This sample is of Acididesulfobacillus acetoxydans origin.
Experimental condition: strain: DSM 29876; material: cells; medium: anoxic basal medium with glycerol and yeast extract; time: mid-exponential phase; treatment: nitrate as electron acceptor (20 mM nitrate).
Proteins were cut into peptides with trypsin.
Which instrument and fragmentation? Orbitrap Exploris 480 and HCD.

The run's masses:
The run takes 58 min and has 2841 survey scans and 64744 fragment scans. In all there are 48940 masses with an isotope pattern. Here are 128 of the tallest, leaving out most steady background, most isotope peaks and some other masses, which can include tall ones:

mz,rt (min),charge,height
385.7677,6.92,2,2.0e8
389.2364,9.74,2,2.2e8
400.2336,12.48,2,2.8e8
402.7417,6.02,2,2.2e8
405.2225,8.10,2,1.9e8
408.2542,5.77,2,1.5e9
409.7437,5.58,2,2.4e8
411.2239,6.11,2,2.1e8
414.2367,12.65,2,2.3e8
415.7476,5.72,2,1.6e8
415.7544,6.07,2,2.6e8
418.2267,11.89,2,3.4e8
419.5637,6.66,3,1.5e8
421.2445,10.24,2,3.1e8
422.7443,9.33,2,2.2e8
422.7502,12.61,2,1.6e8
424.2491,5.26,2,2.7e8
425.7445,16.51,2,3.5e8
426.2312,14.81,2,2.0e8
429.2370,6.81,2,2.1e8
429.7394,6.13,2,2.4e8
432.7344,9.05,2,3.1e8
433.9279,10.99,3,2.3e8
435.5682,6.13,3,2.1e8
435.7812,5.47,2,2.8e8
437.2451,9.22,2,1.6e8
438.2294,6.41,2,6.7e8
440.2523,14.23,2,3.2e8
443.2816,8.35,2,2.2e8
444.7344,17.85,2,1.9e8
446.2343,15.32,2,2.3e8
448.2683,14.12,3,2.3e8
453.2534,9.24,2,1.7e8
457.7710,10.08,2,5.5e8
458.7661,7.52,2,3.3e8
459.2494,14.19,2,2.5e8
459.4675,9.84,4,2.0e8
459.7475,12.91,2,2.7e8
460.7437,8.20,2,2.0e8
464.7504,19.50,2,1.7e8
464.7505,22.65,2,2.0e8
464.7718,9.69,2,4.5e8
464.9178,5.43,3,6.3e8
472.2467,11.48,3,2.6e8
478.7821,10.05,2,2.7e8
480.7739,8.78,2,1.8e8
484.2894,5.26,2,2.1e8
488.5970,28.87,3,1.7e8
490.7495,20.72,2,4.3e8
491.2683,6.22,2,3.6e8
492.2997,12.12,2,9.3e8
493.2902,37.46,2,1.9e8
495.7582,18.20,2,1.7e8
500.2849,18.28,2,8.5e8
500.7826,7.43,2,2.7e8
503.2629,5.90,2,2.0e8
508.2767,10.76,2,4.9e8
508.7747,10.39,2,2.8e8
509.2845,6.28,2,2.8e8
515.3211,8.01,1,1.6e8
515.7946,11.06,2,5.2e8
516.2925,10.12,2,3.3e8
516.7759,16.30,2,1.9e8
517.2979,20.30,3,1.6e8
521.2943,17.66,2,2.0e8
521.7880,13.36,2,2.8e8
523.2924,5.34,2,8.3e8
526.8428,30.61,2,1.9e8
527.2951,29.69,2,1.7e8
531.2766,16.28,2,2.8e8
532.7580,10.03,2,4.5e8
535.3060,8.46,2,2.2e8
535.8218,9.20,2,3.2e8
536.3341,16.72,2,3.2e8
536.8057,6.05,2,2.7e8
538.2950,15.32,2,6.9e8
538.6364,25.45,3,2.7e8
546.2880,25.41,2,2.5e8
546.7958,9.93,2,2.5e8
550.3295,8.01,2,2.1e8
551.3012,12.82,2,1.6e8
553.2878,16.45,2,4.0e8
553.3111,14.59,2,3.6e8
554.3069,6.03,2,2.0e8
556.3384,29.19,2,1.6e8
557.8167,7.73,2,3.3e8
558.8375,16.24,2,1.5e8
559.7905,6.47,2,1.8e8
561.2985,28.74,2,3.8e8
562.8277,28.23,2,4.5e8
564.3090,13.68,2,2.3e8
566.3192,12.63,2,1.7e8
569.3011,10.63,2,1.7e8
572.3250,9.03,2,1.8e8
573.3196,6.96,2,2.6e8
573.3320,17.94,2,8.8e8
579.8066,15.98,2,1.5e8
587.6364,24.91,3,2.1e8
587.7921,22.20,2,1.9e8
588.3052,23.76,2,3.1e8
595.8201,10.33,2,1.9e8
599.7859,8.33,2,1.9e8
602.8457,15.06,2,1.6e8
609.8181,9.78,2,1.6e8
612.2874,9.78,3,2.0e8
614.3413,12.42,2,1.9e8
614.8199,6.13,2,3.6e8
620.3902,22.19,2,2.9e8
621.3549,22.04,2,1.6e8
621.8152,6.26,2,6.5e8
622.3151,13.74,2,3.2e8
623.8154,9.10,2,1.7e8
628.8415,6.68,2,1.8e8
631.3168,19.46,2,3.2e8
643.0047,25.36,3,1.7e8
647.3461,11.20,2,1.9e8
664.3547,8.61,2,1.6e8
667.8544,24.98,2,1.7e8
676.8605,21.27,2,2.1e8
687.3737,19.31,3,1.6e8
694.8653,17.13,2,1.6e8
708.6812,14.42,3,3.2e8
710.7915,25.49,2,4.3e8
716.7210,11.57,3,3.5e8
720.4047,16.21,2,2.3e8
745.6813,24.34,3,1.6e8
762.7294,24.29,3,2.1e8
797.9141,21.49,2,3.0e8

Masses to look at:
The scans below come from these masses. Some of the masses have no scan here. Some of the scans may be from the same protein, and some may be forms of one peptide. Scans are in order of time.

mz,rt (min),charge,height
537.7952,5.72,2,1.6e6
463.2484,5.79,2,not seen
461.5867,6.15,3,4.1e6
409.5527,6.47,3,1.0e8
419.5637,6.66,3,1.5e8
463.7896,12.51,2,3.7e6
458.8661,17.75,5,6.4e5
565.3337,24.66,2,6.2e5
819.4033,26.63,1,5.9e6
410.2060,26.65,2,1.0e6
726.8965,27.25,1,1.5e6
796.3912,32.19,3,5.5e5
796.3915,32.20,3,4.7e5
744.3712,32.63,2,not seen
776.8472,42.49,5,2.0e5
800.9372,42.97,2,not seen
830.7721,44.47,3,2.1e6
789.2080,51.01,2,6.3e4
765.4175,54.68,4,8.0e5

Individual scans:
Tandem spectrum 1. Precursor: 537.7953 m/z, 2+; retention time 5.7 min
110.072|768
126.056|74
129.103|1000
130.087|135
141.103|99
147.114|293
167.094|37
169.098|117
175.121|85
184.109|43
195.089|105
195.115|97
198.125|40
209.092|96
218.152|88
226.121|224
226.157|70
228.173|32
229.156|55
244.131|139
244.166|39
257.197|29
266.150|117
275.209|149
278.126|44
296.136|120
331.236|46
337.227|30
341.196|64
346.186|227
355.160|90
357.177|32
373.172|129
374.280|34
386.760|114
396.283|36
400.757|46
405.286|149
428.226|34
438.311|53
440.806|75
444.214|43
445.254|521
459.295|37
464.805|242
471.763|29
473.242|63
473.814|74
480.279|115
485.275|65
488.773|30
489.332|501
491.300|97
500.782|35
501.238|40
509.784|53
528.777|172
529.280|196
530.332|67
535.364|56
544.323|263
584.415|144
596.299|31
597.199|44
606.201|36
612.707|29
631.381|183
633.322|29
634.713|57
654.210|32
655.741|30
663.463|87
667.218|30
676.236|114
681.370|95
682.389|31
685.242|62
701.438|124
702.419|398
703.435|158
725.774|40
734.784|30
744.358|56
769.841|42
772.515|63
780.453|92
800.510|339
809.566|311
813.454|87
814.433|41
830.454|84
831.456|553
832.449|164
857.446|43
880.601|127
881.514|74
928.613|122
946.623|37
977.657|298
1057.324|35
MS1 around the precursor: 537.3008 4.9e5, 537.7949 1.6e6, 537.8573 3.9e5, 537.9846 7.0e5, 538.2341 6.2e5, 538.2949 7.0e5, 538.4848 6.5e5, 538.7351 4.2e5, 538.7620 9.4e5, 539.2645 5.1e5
Candidate: DKEATAQLAK (0.99)
Peak identities: [(147.114, "y(1)"), (218.152, "y(2)"), (331.236, "y(3)"), (459.295, "y(4)"), (530.332, "y(5)"), (631.381, "y(6)"), (702.419, "y(7)"), (831.456, "y(8)"), (480.279, "y(9)++"), (244.131, "b(2)"), (373.172, "b(3)"), (444.214, "b(4)"), (744.358, "b(7)"), (857.446, "b(8)"), (129.103, "y(1)-H2O"), (130.087, "y(1)-NH3"), (813.454, "y(8)-H2O"), (814.433, "y(8)-NH3"), (471.763, "y(9)-NH3++"), (226.121, "b(2)-H2O"), (355.160, "b(3)-H2O"), (529.280, "precursor-NH3++")]

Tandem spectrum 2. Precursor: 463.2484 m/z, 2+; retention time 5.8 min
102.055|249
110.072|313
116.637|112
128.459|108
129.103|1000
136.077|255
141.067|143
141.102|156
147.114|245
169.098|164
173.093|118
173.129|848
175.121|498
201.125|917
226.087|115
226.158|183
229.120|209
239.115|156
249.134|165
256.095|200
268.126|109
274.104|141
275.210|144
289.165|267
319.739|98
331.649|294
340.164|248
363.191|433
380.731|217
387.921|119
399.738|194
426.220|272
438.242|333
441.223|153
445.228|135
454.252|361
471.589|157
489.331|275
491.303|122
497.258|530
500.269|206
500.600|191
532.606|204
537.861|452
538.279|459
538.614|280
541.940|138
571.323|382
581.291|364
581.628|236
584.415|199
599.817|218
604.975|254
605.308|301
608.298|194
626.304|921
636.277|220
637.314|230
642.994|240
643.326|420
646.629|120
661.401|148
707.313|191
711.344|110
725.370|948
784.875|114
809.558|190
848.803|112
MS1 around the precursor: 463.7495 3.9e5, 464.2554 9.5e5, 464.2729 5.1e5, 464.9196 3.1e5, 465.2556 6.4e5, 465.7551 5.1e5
Candidate: SLVEAHGGR (0.99)
Peak identities: [(175.121, "y(1)"), (289.165, "y(3)"), (426.220, "y(4)"), (497.258, "y(5)"), (249.134, "y(5)++"), (626.304, "y(6)"), (725.370, "y(7)"), (363.191, "y(7)++"), (201.125, "b(2)"), (500.269, "b(5)"), (608.298, "y(6)-H2O"), (173.129, "a(2)"), (454.252, "precursor-H2O++"), (102.055, "imm. E"), (110.072, "imm. H")]

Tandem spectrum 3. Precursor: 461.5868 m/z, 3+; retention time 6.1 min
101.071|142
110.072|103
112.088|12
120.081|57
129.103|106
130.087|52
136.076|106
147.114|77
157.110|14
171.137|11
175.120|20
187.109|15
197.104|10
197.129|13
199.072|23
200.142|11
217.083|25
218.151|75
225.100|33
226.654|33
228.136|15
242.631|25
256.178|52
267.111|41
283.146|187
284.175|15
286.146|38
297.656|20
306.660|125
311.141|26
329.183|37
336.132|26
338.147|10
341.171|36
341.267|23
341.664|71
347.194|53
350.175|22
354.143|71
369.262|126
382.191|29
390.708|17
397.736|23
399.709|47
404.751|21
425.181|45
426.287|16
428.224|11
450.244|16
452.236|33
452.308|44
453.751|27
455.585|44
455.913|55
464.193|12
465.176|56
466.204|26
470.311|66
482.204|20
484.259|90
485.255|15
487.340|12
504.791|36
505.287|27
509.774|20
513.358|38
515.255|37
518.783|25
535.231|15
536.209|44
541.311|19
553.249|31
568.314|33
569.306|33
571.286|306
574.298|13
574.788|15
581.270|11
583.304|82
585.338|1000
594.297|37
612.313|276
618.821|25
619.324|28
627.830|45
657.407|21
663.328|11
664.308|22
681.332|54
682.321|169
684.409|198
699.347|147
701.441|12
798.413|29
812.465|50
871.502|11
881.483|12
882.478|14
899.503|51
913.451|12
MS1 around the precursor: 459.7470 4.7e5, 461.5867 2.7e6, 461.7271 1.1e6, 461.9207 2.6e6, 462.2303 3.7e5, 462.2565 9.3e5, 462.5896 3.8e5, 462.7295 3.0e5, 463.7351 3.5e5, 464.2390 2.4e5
Candidate: RVITDVQSHEAK (0.99)
Peak identities: [(147.114, "y(1)"), (218.151, "y(2)"), (347.194, "y(3)"), (484.259, "y(4)"), (242.631, "y(4)++"), (571.286, "y(5)"), (286.146, "y(5)++"), (699.347, "y(6)"), (350.175, "y(6)++"), (798.413, "y(7)"), (399.709, "y(7)++"), (913.451, "y(8)"), (256.178, "b(2)"), (369.262, "b(3)"), (470.311, "b(4)"), (585.338, "b(5)"), (684.409, "b(6)"), (812.465, "b(7)"), (899.503, "b(8)"), (518.783, "b(9)++"), (583.304, "b(10)++"), (618.821, "b(11)++"), (129.103, "y(1)-H2O"), (130.087, "y(1)-NH3"), (200.142, "y(2)-H2O"), (329.183, "y(3)-H2O"), (681.332, "y(6)-H2O"), (682.321, "y(6)-NH3"), (341.171, "y(6)-H2O++"), (341.664, "y(6)-NH3++"), (390.708, "y(7)-H2O++"), (226.654, "b(4)-H2O++"), (568.314, "b(5)-NH3"), (397.736, "b(7)-H2O++"), (881.483, "b(8)-H2O"), (882.478, "b(8)-NH3"), (509.774, "b(9)-H2O++"), (574.298, "b(10)-H2O++"), (574.788, "b(10)-NH3++"), (341.267, "a(3)"), (871.502, "a(8)"), (455.585, "precursor-H2O+++"), (455.913, "precursor-NH3+++"), (197.104, "int. SH-CO"), (199.072, "int. TD-H2O"), (217.083, "int. TD"), (225.100, "int. SH"), (228.136, "int. VQ"), (267.111, "int. HE"), (336.132, "int. SHE-H2O"), (338.147, "int. HEA"), (354.143, "int. SHE"), (425.181, "int. SHEA"), (482.204, "int. QSHE"), (101.071, "imm. Q"), (110.072, "imm. H"), (112.088, "imm. R-NH3"), (619.324, "b(11)++ 13C")]

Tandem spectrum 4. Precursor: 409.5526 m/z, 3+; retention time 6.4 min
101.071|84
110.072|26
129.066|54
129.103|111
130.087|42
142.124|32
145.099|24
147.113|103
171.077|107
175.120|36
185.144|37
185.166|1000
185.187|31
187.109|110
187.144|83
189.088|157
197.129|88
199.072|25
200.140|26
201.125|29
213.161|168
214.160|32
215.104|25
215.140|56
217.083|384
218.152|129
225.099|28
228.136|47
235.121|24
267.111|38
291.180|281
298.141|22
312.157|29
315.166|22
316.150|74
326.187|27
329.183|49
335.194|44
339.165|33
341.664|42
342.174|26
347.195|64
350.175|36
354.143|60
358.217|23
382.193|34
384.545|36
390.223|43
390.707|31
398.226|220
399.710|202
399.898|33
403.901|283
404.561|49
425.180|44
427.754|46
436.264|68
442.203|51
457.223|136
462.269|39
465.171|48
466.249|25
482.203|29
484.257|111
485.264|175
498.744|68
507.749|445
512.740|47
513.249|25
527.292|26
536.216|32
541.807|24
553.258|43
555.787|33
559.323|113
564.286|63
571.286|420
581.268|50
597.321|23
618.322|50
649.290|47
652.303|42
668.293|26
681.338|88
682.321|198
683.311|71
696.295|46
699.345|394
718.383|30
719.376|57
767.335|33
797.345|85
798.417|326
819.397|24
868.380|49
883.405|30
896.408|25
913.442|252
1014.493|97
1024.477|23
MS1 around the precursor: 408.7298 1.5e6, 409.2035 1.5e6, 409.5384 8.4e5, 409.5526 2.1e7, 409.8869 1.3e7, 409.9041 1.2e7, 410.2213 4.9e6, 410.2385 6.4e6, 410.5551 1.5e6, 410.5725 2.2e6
Against scan 3, the neutral mass is about 156.10 Da lighter. Shared peaks include scan 3's y(3), y(4), y(5), y(6), y(6)++, y(7), y(7)++ and y(8). Shifted by that mass: scan 3's b(3) to 213.161 (b(2) here).
Candidate: VITDVQSHEAK (0.99)
Peak identities: [(147.113, "y(1)"), (218.152, "y(2)"), (347.195, "y(3)"), (484.257, "y(4)"), (571.286, "y(5)"), (699.345, "y(6)"), (350.175, "y(6)++"), (798.417, "y(7)"), (399.710, "y(7)++"), (913.442, "y(8)"), (457.223, "y(8)++"), (1014.493, "y(9)"), (507.749, "y(9)++"), (564.286, "y(10)++"), (213.161, "b(2)"), (129.103, "y(1)-H2O"), (130.087, "y(1)-NH3"), (200.140, "y(2)-H2O"), (201.125, "y(2)-NH3"), (329.183, "y(3)-H2O"), (466.249, "y(4)-H2O"), (681.338, "y(6)-H2O"), (682.321, "y(6)-NH3"), (341.664, "y(6)-NH3++"), (390.707, "y(7)-H2O++"), (896.408, "y(8)-NH3"), (498.744, "y(9)-H2O++"), (555.787, "y(10)-NH3++"), (185.166, "a(2)"), (187.109, "int. DV-CO"), (187.144, "int. IT-CO"), (189.088, "int. TD-CO"), (197.129, "int. IT-H2O"), (199.072, "int. TD-H2O"), (215.104, "int. DV"), (215.140, "int. IT"), (217.083, "int. TD"), (225.099, "int. SH"), (228.136, "int. VQ"), (267.111, "int. HE"), (298.141, "int. TDV-H2O"), (315.166, "int. VQS"), (316.150, "int. TDV"), (354.143, "int. SHE"), (425.180, "int. SHEA"), (482.203, "int. QSHE"), (101.071, "imm. Q"), (110.072, "imm. H")]

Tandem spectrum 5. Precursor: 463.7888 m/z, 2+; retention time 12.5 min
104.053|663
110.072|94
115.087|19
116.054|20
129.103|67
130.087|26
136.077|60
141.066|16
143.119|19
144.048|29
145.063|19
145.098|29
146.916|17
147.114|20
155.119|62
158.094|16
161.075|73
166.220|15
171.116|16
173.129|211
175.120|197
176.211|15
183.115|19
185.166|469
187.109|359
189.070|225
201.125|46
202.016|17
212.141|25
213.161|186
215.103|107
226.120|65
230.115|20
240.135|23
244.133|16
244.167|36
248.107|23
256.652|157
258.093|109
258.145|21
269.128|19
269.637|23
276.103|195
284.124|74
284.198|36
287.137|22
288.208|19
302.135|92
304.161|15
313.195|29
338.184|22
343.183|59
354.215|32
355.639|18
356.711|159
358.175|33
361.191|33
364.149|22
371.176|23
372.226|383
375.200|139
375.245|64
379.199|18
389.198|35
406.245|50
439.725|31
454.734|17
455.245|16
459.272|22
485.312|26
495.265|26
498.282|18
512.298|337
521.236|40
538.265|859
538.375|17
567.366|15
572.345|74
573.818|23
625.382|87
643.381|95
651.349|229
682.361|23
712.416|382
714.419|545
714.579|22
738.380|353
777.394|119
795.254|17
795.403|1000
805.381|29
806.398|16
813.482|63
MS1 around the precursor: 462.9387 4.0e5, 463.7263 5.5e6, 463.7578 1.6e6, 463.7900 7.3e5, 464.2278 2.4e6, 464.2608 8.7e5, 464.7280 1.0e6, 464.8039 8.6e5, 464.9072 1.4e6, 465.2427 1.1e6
Candidate: LVAASLPQK (0.99)
Peak identities: [(147.114, "y(1)"), (372.226, "y(3)"), (485.312, "y(4)"), (572.345, "y(5)"), (643.381, "y(6)"), (714.419, "y(7)"), (813.482, "y(8)"), (213.161, "b(2)"), (284.198, "b(3)"), (129.103, "y(1)-H2O"), (130.087, "y(1)-NH3"), (258.145, "y(2)-NH3"), (354.215, "y(3)-H2O"), (185.166, "a(2)")]
Likely also present: DVSIHSLR, 2+, precursor 463.76. Ions: y(1) 175.120, b(2) 215.103, b(3) 302.135, y(4) 512.298, y(5) 625.382, y(6) 712.416

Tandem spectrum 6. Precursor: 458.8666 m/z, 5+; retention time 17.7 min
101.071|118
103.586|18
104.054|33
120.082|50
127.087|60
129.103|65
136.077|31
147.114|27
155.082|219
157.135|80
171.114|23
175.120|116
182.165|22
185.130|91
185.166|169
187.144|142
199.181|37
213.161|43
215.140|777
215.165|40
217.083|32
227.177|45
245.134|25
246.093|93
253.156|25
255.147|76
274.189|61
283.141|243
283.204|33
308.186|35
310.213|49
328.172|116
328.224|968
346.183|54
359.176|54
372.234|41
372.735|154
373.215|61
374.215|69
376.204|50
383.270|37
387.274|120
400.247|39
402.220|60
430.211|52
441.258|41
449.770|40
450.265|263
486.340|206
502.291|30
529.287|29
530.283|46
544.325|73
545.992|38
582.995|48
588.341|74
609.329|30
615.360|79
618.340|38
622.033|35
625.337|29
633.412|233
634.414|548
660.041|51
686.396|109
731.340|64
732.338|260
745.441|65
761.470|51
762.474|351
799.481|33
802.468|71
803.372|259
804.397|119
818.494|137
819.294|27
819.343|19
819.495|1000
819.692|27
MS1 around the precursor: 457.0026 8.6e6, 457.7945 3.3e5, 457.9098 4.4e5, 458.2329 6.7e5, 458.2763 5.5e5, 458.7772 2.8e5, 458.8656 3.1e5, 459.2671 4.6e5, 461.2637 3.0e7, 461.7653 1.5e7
Candidate: VITDVQSHEAKAVIIAAGSKPR (0.90)
Peak identities: [(175.120, "y(1)"), (544.325, "y(5)"), (615.360, "y(6)"), (308.186, "y(6)++"), (686.396, "y(7)"), (799.481, "y(8)"), (400.247, "y(8)++"), (588.341, "y(17)+++"), (213.161, "b(2)"), (582.995, "b(17)+++"), (255.147, "y(2)-NH3"), (185.166, "a(2)"), (101.071, "imm. Q")]

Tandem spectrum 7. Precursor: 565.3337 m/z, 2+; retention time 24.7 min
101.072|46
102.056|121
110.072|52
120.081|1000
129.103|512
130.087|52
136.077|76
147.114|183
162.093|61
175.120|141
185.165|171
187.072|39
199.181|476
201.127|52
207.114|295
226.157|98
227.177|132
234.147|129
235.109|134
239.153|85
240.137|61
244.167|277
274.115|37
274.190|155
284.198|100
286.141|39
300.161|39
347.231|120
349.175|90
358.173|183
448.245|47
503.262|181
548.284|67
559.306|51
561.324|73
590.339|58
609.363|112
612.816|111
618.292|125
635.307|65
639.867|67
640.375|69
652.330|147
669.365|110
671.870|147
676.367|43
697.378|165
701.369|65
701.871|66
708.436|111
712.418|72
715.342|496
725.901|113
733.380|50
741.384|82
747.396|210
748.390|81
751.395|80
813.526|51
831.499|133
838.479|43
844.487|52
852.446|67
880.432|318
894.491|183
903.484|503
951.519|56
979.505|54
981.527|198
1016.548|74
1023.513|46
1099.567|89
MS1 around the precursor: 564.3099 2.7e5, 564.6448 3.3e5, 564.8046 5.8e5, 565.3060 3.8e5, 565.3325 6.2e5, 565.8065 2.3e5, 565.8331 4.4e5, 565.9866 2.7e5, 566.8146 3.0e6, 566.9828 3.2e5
Candidate: IIGVGEIVDSK (0.99)
Peak identities: [(147.114, "y(1)"), (234.147, "y(2)"), (349.175, "y(3)"), (448.245, "y(4)"), (561.324, "y(5)"), (747.396, "y(7)"), (903.484, "y(9)"), (227.177, "b(2)"), (284.198, "b(3)"), (129.103, "y(1)-H2O"), (130.087, "y(1)-NH3"), (199.181, "a(2)"), (286.141, "int. VGE"), (102.056, "imm. E")]
Likely also present: SRGFGFVEVPDGEAAR, 3+, precursor 565.29. Ions: y(1) 175.120, y(5) 503.262, y(6) 618.292, b(6) 652.330, y(7) 715.342, b(7) 751.395, b(8) 880.432, b(9) 979.505

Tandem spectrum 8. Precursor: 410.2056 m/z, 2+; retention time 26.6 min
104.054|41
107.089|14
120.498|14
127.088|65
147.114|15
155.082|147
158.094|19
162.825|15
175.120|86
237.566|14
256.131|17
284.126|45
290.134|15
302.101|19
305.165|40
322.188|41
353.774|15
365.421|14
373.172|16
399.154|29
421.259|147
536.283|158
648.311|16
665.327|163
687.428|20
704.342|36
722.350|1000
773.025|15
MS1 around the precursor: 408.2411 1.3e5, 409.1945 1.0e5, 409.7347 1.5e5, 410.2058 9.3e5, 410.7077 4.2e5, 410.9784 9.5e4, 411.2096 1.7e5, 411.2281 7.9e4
Candidate: PGEDVFR (0.99)
Peak identities: [(175.120, "y(1)"), (322.188, "y(2)"), (421.259, "y(3)"), (536.283, "y(4)"), (665.327, "y(5)"), (722.350, "y(6)"), (155.082, "b(2)"), (284.126, "b(3)"), (399.154, "b(4)"), (158.094, "y(1)-NH3"), (305.165, "y(2)-NH3"), (648.311, "y(5)-NH3"), (704.342, "y(6)-H2O"), (127.088, "a(2)"), (256.131, "a(3)"), (302.101, "int. GED")]

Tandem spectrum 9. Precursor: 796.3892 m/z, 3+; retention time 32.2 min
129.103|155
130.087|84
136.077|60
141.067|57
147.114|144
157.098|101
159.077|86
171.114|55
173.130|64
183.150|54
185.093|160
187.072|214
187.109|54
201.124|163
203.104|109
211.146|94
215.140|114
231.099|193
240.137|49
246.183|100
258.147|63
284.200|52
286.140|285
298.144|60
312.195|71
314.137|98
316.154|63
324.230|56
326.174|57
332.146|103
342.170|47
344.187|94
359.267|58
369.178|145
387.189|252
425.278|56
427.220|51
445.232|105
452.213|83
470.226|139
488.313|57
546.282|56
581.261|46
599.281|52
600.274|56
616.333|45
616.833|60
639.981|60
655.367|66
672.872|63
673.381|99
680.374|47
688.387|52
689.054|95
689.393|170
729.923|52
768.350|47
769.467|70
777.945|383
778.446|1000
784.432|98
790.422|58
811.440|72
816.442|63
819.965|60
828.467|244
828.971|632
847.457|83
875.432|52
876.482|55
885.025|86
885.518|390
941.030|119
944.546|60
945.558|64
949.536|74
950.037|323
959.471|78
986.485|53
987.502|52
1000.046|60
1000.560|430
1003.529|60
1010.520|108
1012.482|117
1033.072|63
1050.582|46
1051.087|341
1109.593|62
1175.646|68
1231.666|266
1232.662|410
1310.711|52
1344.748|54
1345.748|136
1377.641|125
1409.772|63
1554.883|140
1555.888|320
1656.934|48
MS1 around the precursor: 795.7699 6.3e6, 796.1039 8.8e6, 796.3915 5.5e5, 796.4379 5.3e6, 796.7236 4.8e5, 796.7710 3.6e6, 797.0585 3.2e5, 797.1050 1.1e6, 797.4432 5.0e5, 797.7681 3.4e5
Candidate: VGEPSPATISAPWAMDVKDMER (0.90)
Peak identities: [(1377.641, "y(11)"), (768.350, "y(13)++"), (875.432, "y(15)++"), (959.471, "y(17)++"), (157.098, "b(2)"), (286.140, "b(3)"), (470.226, "b(5)"), (1010.520, "b(11)"), (452.213, "b(5)-H2O"), (129.103, "a(2)"), (258.147, "a(3)")]
Likely also present: ADVTTEITPLIGTEKQAEELVK, 3+, precursor 795.77. Ions: y(1) 147.114, b(2) 187.072, y(2) 246.183, y(3) 359.267, b(4) 387.189, y(4) 488.313, y(6) 688.387, y(8) 944.546, y(11) 1231.666, y(12) 1344.748, y(14) 1554.883

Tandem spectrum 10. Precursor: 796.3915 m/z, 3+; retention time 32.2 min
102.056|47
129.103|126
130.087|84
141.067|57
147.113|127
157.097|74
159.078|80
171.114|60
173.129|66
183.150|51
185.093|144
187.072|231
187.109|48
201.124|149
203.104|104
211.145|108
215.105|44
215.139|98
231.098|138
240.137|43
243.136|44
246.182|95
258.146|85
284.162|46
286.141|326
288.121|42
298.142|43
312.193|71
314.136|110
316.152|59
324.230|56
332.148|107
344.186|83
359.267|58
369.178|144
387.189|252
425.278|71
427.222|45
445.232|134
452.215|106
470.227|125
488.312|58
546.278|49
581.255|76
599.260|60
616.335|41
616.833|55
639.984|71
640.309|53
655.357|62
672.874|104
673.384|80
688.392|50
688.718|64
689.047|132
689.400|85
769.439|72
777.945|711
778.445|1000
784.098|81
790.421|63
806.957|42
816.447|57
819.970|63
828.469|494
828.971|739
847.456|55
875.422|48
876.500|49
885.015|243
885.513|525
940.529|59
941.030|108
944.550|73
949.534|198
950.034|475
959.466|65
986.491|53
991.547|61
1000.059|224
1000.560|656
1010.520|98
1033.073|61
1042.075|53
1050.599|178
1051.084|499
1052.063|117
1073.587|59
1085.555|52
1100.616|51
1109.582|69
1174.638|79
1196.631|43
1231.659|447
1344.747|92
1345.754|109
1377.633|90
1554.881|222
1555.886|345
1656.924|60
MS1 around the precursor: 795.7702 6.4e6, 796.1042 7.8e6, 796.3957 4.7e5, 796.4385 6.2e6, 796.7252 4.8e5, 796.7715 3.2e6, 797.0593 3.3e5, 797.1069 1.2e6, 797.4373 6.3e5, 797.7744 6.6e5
Same precursor as scan 9 and at about the same time. Recurring here: that scan's b(2), b(3), b(5), b(11), y(11), y(15)++ and y(17)++.
Candidate: VGEPSPATISAPWAMDVKDMER (0.60)
Peak identities: [(1377.633, "y(11)"), (875.422, "y(15)++"), (959.466, "y(17)++"), (157.097, "b(2)"), (286.141, "b(3)"), (470.227, "b(5)"), (1010.520, "b(11)"), (452.215, "b(5)-H2O"), (129.103, "a(2)"), (258.146, "a(3)"), (102.056, "imm. E")]
Likely also present: ADVTTEITPLIGTEKQAEELVK, 3+, precursor 795.77. Ions: y(1) 147.113, b(2) 187.072, y(2) 246.182, y(3) 359.267, b(4) 387.189, y(4) 488.312, y(6) 688.392, y(7) 816.447, y(8) 944.550, y(9) 1073.587, y(10) 1174.638, y(11) 1231.659, y(12) 1344.747, y(14) 1554.881

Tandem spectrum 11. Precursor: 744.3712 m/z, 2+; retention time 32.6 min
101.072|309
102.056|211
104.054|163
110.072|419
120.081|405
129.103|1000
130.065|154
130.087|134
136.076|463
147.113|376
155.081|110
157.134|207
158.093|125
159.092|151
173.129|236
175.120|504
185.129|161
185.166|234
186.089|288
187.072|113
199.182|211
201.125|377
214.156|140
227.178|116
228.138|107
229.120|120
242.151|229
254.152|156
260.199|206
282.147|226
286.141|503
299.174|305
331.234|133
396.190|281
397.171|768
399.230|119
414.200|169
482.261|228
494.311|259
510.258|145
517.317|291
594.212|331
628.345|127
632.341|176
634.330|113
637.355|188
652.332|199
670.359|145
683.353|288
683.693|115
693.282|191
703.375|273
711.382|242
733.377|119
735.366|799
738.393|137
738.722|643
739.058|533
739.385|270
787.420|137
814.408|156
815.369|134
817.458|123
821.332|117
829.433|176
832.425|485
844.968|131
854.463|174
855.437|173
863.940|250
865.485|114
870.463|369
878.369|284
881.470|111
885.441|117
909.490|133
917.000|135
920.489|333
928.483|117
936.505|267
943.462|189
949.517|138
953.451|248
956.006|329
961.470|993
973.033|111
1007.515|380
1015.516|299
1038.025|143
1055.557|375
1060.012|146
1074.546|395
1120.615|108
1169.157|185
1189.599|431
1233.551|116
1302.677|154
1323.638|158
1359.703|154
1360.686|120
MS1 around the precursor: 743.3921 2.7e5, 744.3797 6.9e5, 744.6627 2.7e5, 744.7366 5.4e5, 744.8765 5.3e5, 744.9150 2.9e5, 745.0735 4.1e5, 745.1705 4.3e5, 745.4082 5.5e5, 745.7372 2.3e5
Candidate: QGLDIEEADWALK (0.90)
Peak identities: [(147.113, "y(1)"), (260.199, "y(2)"), (331.234, "y(3)"), (517.317, "y(4)"), (632.341, "y(5)"), (703.375, "y(6)"), (832.425, "y(7)"), (961.470, "y(8)"), (1074.546, "y(9)"), (1189.599, "y(10)"), (1302.677, "y(11)"), (1359.703, "y(12)"), (186.089, "b(2)"), (299.174, "b(3)"), (414.200, "b(4)"), (129.103, "y(1)-H2O"), (130.087, "y(1)-NH3"), (814.408, "y(7)-H2O"), (943.462, "y(8)-H2O"), (282.147, "b(3)-NH3"), (396.190, "b(4)-H2O"), (397.171, "b(4)-NH3"), (510.258, "b(5)-NH3"), (1323.638, "b(12)-H2O"), (101.072, "a(1)"), (158.093, "a(2)"), (735.366, "precursor-H2O++"), (286.141, "int. GLD"), (102.056, "imm. E"), (159.092, "imm. W")]

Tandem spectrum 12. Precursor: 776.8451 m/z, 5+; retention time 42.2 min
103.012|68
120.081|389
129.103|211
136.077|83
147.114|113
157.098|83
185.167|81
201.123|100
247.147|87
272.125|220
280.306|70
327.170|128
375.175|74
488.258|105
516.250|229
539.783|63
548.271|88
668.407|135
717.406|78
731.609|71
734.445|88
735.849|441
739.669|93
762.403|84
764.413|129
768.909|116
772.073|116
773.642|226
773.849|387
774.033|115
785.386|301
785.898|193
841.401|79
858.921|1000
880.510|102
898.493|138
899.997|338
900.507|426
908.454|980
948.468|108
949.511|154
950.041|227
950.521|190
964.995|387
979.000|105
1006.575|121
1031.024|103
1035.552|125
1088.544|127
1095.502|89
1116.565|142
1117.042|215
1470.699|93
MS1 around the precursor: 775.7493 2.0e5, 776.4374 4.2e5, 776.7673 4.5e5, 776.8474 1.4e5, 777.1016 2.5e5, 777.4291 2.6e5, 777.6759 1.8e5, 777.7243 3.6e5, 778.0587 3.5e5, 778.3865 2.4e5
Candidate: unidentified

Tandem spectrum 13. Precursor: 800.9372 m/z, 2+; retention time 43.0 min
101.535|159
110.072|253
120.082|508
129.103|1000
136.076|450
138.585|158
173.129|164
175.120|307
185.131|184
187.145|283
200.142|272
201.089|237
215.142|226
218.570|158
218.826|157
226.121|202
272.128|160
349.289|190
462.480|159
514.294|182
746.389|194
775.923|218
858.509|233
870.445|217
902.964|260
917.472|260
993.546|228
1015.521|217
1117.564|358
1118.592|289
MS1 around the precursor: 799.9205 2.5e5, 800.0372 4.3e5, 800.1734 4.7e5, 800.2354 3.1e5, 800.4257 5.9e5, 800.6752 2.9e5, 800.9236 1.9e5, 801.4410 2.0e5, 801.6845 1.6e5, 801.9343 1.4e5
Candidate: EAALVSLADSVEAAVR (0.50)
Peak identities: [(175.120, "y(1)"), (917.472, "y(9)"), (1117.564, "y(11)"), (201.089, "b(2)"), (272.128, "b(3)"), (870.445, "b(9)")]

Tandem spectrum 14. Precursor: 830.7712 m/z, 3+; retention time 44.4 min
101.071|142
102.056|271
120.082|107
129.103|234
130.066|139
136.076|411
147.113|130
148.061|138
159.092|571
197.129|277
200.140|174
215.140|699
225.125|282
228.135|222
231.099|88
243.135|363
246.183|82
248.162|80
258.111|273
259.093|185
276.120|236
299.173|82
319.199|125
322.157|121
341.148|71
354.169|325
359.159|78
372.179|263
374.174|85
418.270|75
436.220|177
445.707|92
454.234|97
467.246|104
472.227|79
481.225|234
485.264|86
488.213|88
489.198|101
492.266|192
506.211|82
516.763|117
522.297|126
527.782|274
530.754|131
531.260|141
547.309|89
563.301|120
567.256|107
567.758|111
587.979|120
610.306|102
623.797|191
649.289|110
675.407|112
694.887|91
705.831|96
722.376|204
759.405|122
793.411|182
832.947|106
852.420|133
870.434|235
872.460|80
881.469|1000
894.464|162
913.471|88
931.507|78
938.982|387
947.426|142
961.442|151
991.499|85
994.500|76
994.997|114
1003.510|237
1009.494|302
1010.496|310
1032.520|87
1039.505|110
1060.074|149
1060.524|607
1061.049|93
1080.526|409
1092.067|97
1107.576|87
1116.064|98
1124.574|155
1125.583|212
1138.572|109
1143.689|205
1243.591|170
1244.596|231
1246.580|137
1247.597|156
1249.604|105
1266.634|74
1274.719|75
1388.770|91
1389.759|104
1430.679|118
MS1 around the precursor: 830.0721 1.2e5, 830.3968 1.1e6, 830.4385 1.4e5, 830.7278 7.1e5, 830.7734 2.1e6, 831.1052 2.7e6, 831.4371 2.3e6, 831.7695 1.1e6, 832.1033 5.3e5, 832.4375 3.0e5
Candidate: QVATAVGDGALAAVQVEKYLTEQE (0.90)
Peak identities: [(148.061, "y(1)"), (276.120, "y(2)"), (506.211, "y(4)"), (1039.505, "y(8)"), (1138.572, "y(9)"), (1266.634, "y(10)"), (228.135, "b(2)"), (299.173, "b(3)"), (870.434, "b(10)"), (1125.583, "b(13)"), (258.111, "y(2)-H2O"), (259.093, "y(2)-NH3"), (1249.604, "y(10)-NH3"), (454.234, "b(5)-NH3"), (852.420, "b(10)-H2O"), (1107.576, "b(13)-H2O"), (101.071, "a(1)"), (200.140, "a(2)"), (102.056, "imm. E"), (136.076, "imm. Y")]
Likely also present: EIELEDPFENMGAQLVKEVATK, 3+, precursor 830.76. Ions: y(1) 147.113, b(2) 243.135, y(2) 248.162, y(3) 319.199, b(3) 372.179, y(4) 418.270, b(4) 485.264, y(5) 547.309, y(6) 675.407, y(12) 1274.719, y(13) 1388.770

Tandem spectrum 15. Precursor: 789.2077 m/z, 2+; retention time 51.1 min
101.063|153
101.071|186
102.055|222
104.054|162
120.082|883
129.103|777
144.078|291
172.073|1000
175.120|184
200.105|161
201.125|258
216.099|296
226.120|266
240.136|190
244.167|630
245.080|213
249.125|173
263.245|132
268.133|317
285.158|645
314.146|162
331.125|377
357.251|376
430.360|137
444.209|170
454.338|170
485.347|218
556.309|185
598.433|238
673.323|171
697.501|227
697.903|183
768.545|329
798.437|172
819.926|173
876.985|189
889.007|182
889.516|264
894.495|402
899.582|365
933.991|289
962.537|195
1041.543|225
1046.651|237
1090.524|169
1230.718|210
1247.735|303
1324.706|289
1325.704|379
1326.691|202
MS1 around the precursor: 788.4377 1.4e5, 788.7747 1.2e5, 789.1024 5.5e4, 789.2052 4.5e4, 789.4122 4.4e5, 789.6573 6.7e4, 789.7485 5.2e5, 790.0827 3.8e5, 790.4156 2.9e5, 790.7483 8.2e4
Candidate: no confident match
A peptide near this m/z would explain some peaks: NGLSQDIDEFSNFMAVLKLPK, 3+, precursor 789.41. Ions: b(2) 172.073, y(2) 244.167, b(3) 285.158, y(3) 357.251, y(4) 485.347, y(5) 598.433, y(6) 697.501

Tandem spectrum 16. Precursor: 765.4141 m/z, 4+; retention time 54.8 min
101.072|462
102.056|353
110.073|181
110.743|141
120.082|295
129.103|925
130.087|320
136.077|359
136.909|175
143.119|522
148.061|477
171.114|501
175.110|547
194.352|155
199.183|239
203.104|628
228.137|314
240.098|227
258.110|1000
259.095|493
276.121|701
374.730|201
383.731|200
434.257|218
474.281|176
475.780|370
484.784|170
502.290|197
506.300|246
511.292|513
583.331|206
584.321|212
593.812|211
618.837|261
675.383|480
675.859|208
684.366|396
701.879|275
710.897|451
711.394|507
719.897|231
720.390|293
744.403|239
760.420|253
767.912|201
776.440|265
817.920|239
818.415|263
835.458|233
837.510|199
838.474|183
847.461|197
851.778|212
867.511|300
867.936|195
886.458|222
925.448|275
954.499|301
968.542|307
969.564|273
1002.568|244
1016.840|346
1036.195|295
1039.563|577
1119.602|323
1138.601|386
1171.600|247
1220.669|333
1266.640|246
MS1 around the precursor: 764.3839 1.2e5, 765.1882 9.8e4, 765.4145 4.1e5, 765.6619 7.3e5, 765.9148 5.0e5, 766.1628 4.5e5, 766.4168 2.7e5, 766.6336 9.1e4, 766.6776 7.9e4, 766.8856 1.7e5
Against scan 14, this peptide measures about 568.34 Da heavier. Recurring here: that scan's y(1), y(2) and y(10). Shifted by that mass: that scan's b(3) to 867.511 (b(8) here).
Candidate: TTPLRQVATAVGDGALAAVQVEKYLTEQE (0.90)
Peak identities: [(148.061, "y(1)"), (276.121, "y(2)"), (1266.640, "y(10)"), (203.104, "b(2)"), (867.511, "b(8)"), (434.257, "b(8)++"), (968.542, "b(9)"), (484.784, "b(9)++"), (684.366, "b(14)++"), (719.897, "b(15)++"), (776.440, "b(16)++"), (847.461, "b(18)++"), (1220.669, "b(24)++"), (258.110, "y(2)-H2O"), (259.095, "y(2)-NH3"), (475.780, "b(9)-H2O++"), (511.292, "b(10)-H2O++"), (675.859, "b(14)-NH3++"), (710.897, "b(15)-H2O++"), (767.912, "b(16)-NH3++"), (838.474, "b(18)-H2O++"), (175.110, "a(2)"), (228.137, "int. AVG"), (506.300, "int. KYLT"), (101.072, "imm. Q"), (102.056, "imm. E"), (136.077, "imm. Y"), (711.394, "b(15)-H2O++ 13C")]

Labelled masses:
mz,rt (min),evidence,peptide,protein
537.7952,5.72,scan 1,DKEATAQLAK,HD/PDEase domain protein (A0A8S0VYY6)
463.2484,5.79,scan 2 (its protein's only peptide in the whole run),SLVEAHGGR,histidine kinase (A0A8S0WRL8) (rests on one peptide)
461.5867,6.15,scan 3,RVITDVQSHEAK,Thioredoxin reductase (A0A8S0X5R1)
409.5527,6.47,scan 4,VITDVQSHEAK,Thioredoxin reductase (A0A8S0X5R1)
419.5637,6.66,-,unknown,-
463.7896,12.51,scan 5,LVAASLPQK,2Fe-2S ferredoxin-type iron-sulfur binding domain protein (A0A8S0X4H8)
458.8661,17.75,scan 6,VITDVQSHEAKAVIIAAGSKPR,Thioredoxin reductase (A0A8S0X5R1)
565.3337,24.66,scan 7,IIGVGEIVDSK,HD/PDEase domain protein (A0A8S0VYY6)
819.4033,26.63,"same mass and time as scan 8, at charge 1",PGEDVFR,Thioredoxin reductase (A0A8S0X5R1)
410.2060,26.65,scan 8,PGEDVFR,Thioredoxin reductase (A0A8S0X5R1)
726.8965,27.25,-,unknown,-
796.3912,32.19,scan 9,VGEPSPATISAPWAMDVKDMER,HD/PDEase domain protein (A0A8S0VYY6)
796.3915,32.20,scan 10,VGEPSPATISAPWAMDVKDMER (uncertain),"HD/PDEase domain protein (A0A8S0VYY6), if the peptide is right"
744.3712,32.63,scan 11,QGLDIEEADWALK,mfd
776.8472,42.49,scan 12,unknown,-
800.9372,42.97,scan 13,EAALVSLADSVEAAVR (only a guess),"HD/PDEase domain protein (A0A8S0VYY6), if the peptide is right"
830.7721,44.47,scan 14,QVATAVGDGALAAVQVEKYLTEQE,Thioredoxin reductase (A0A8S0X5R1)
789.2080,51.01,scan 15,unknown,-
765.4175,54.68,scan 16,TTPLRQVATAVGDGALAAVQVEKYLTEQE,Thioredoxin reductase (A0A8S0X5R1)

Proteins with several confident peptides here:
- Scans 1, 7 and 9: 3 peptides of HD/PDEase domain protein (DEACI_1275, A0A8S0VYY6). These scans cover residues 40-61, 208-217 and 238-248 of its 772 residues. Scans 10 and 13 may belong here too.
- Scans 3, 4, 6, 8, 14 and 16: 6 peptides of Thioredoxin reductase (DEACI_2540, A0A8S0X5R1). These scans cover residues 91-113, 118-124 and 276-304 of its 304 residues.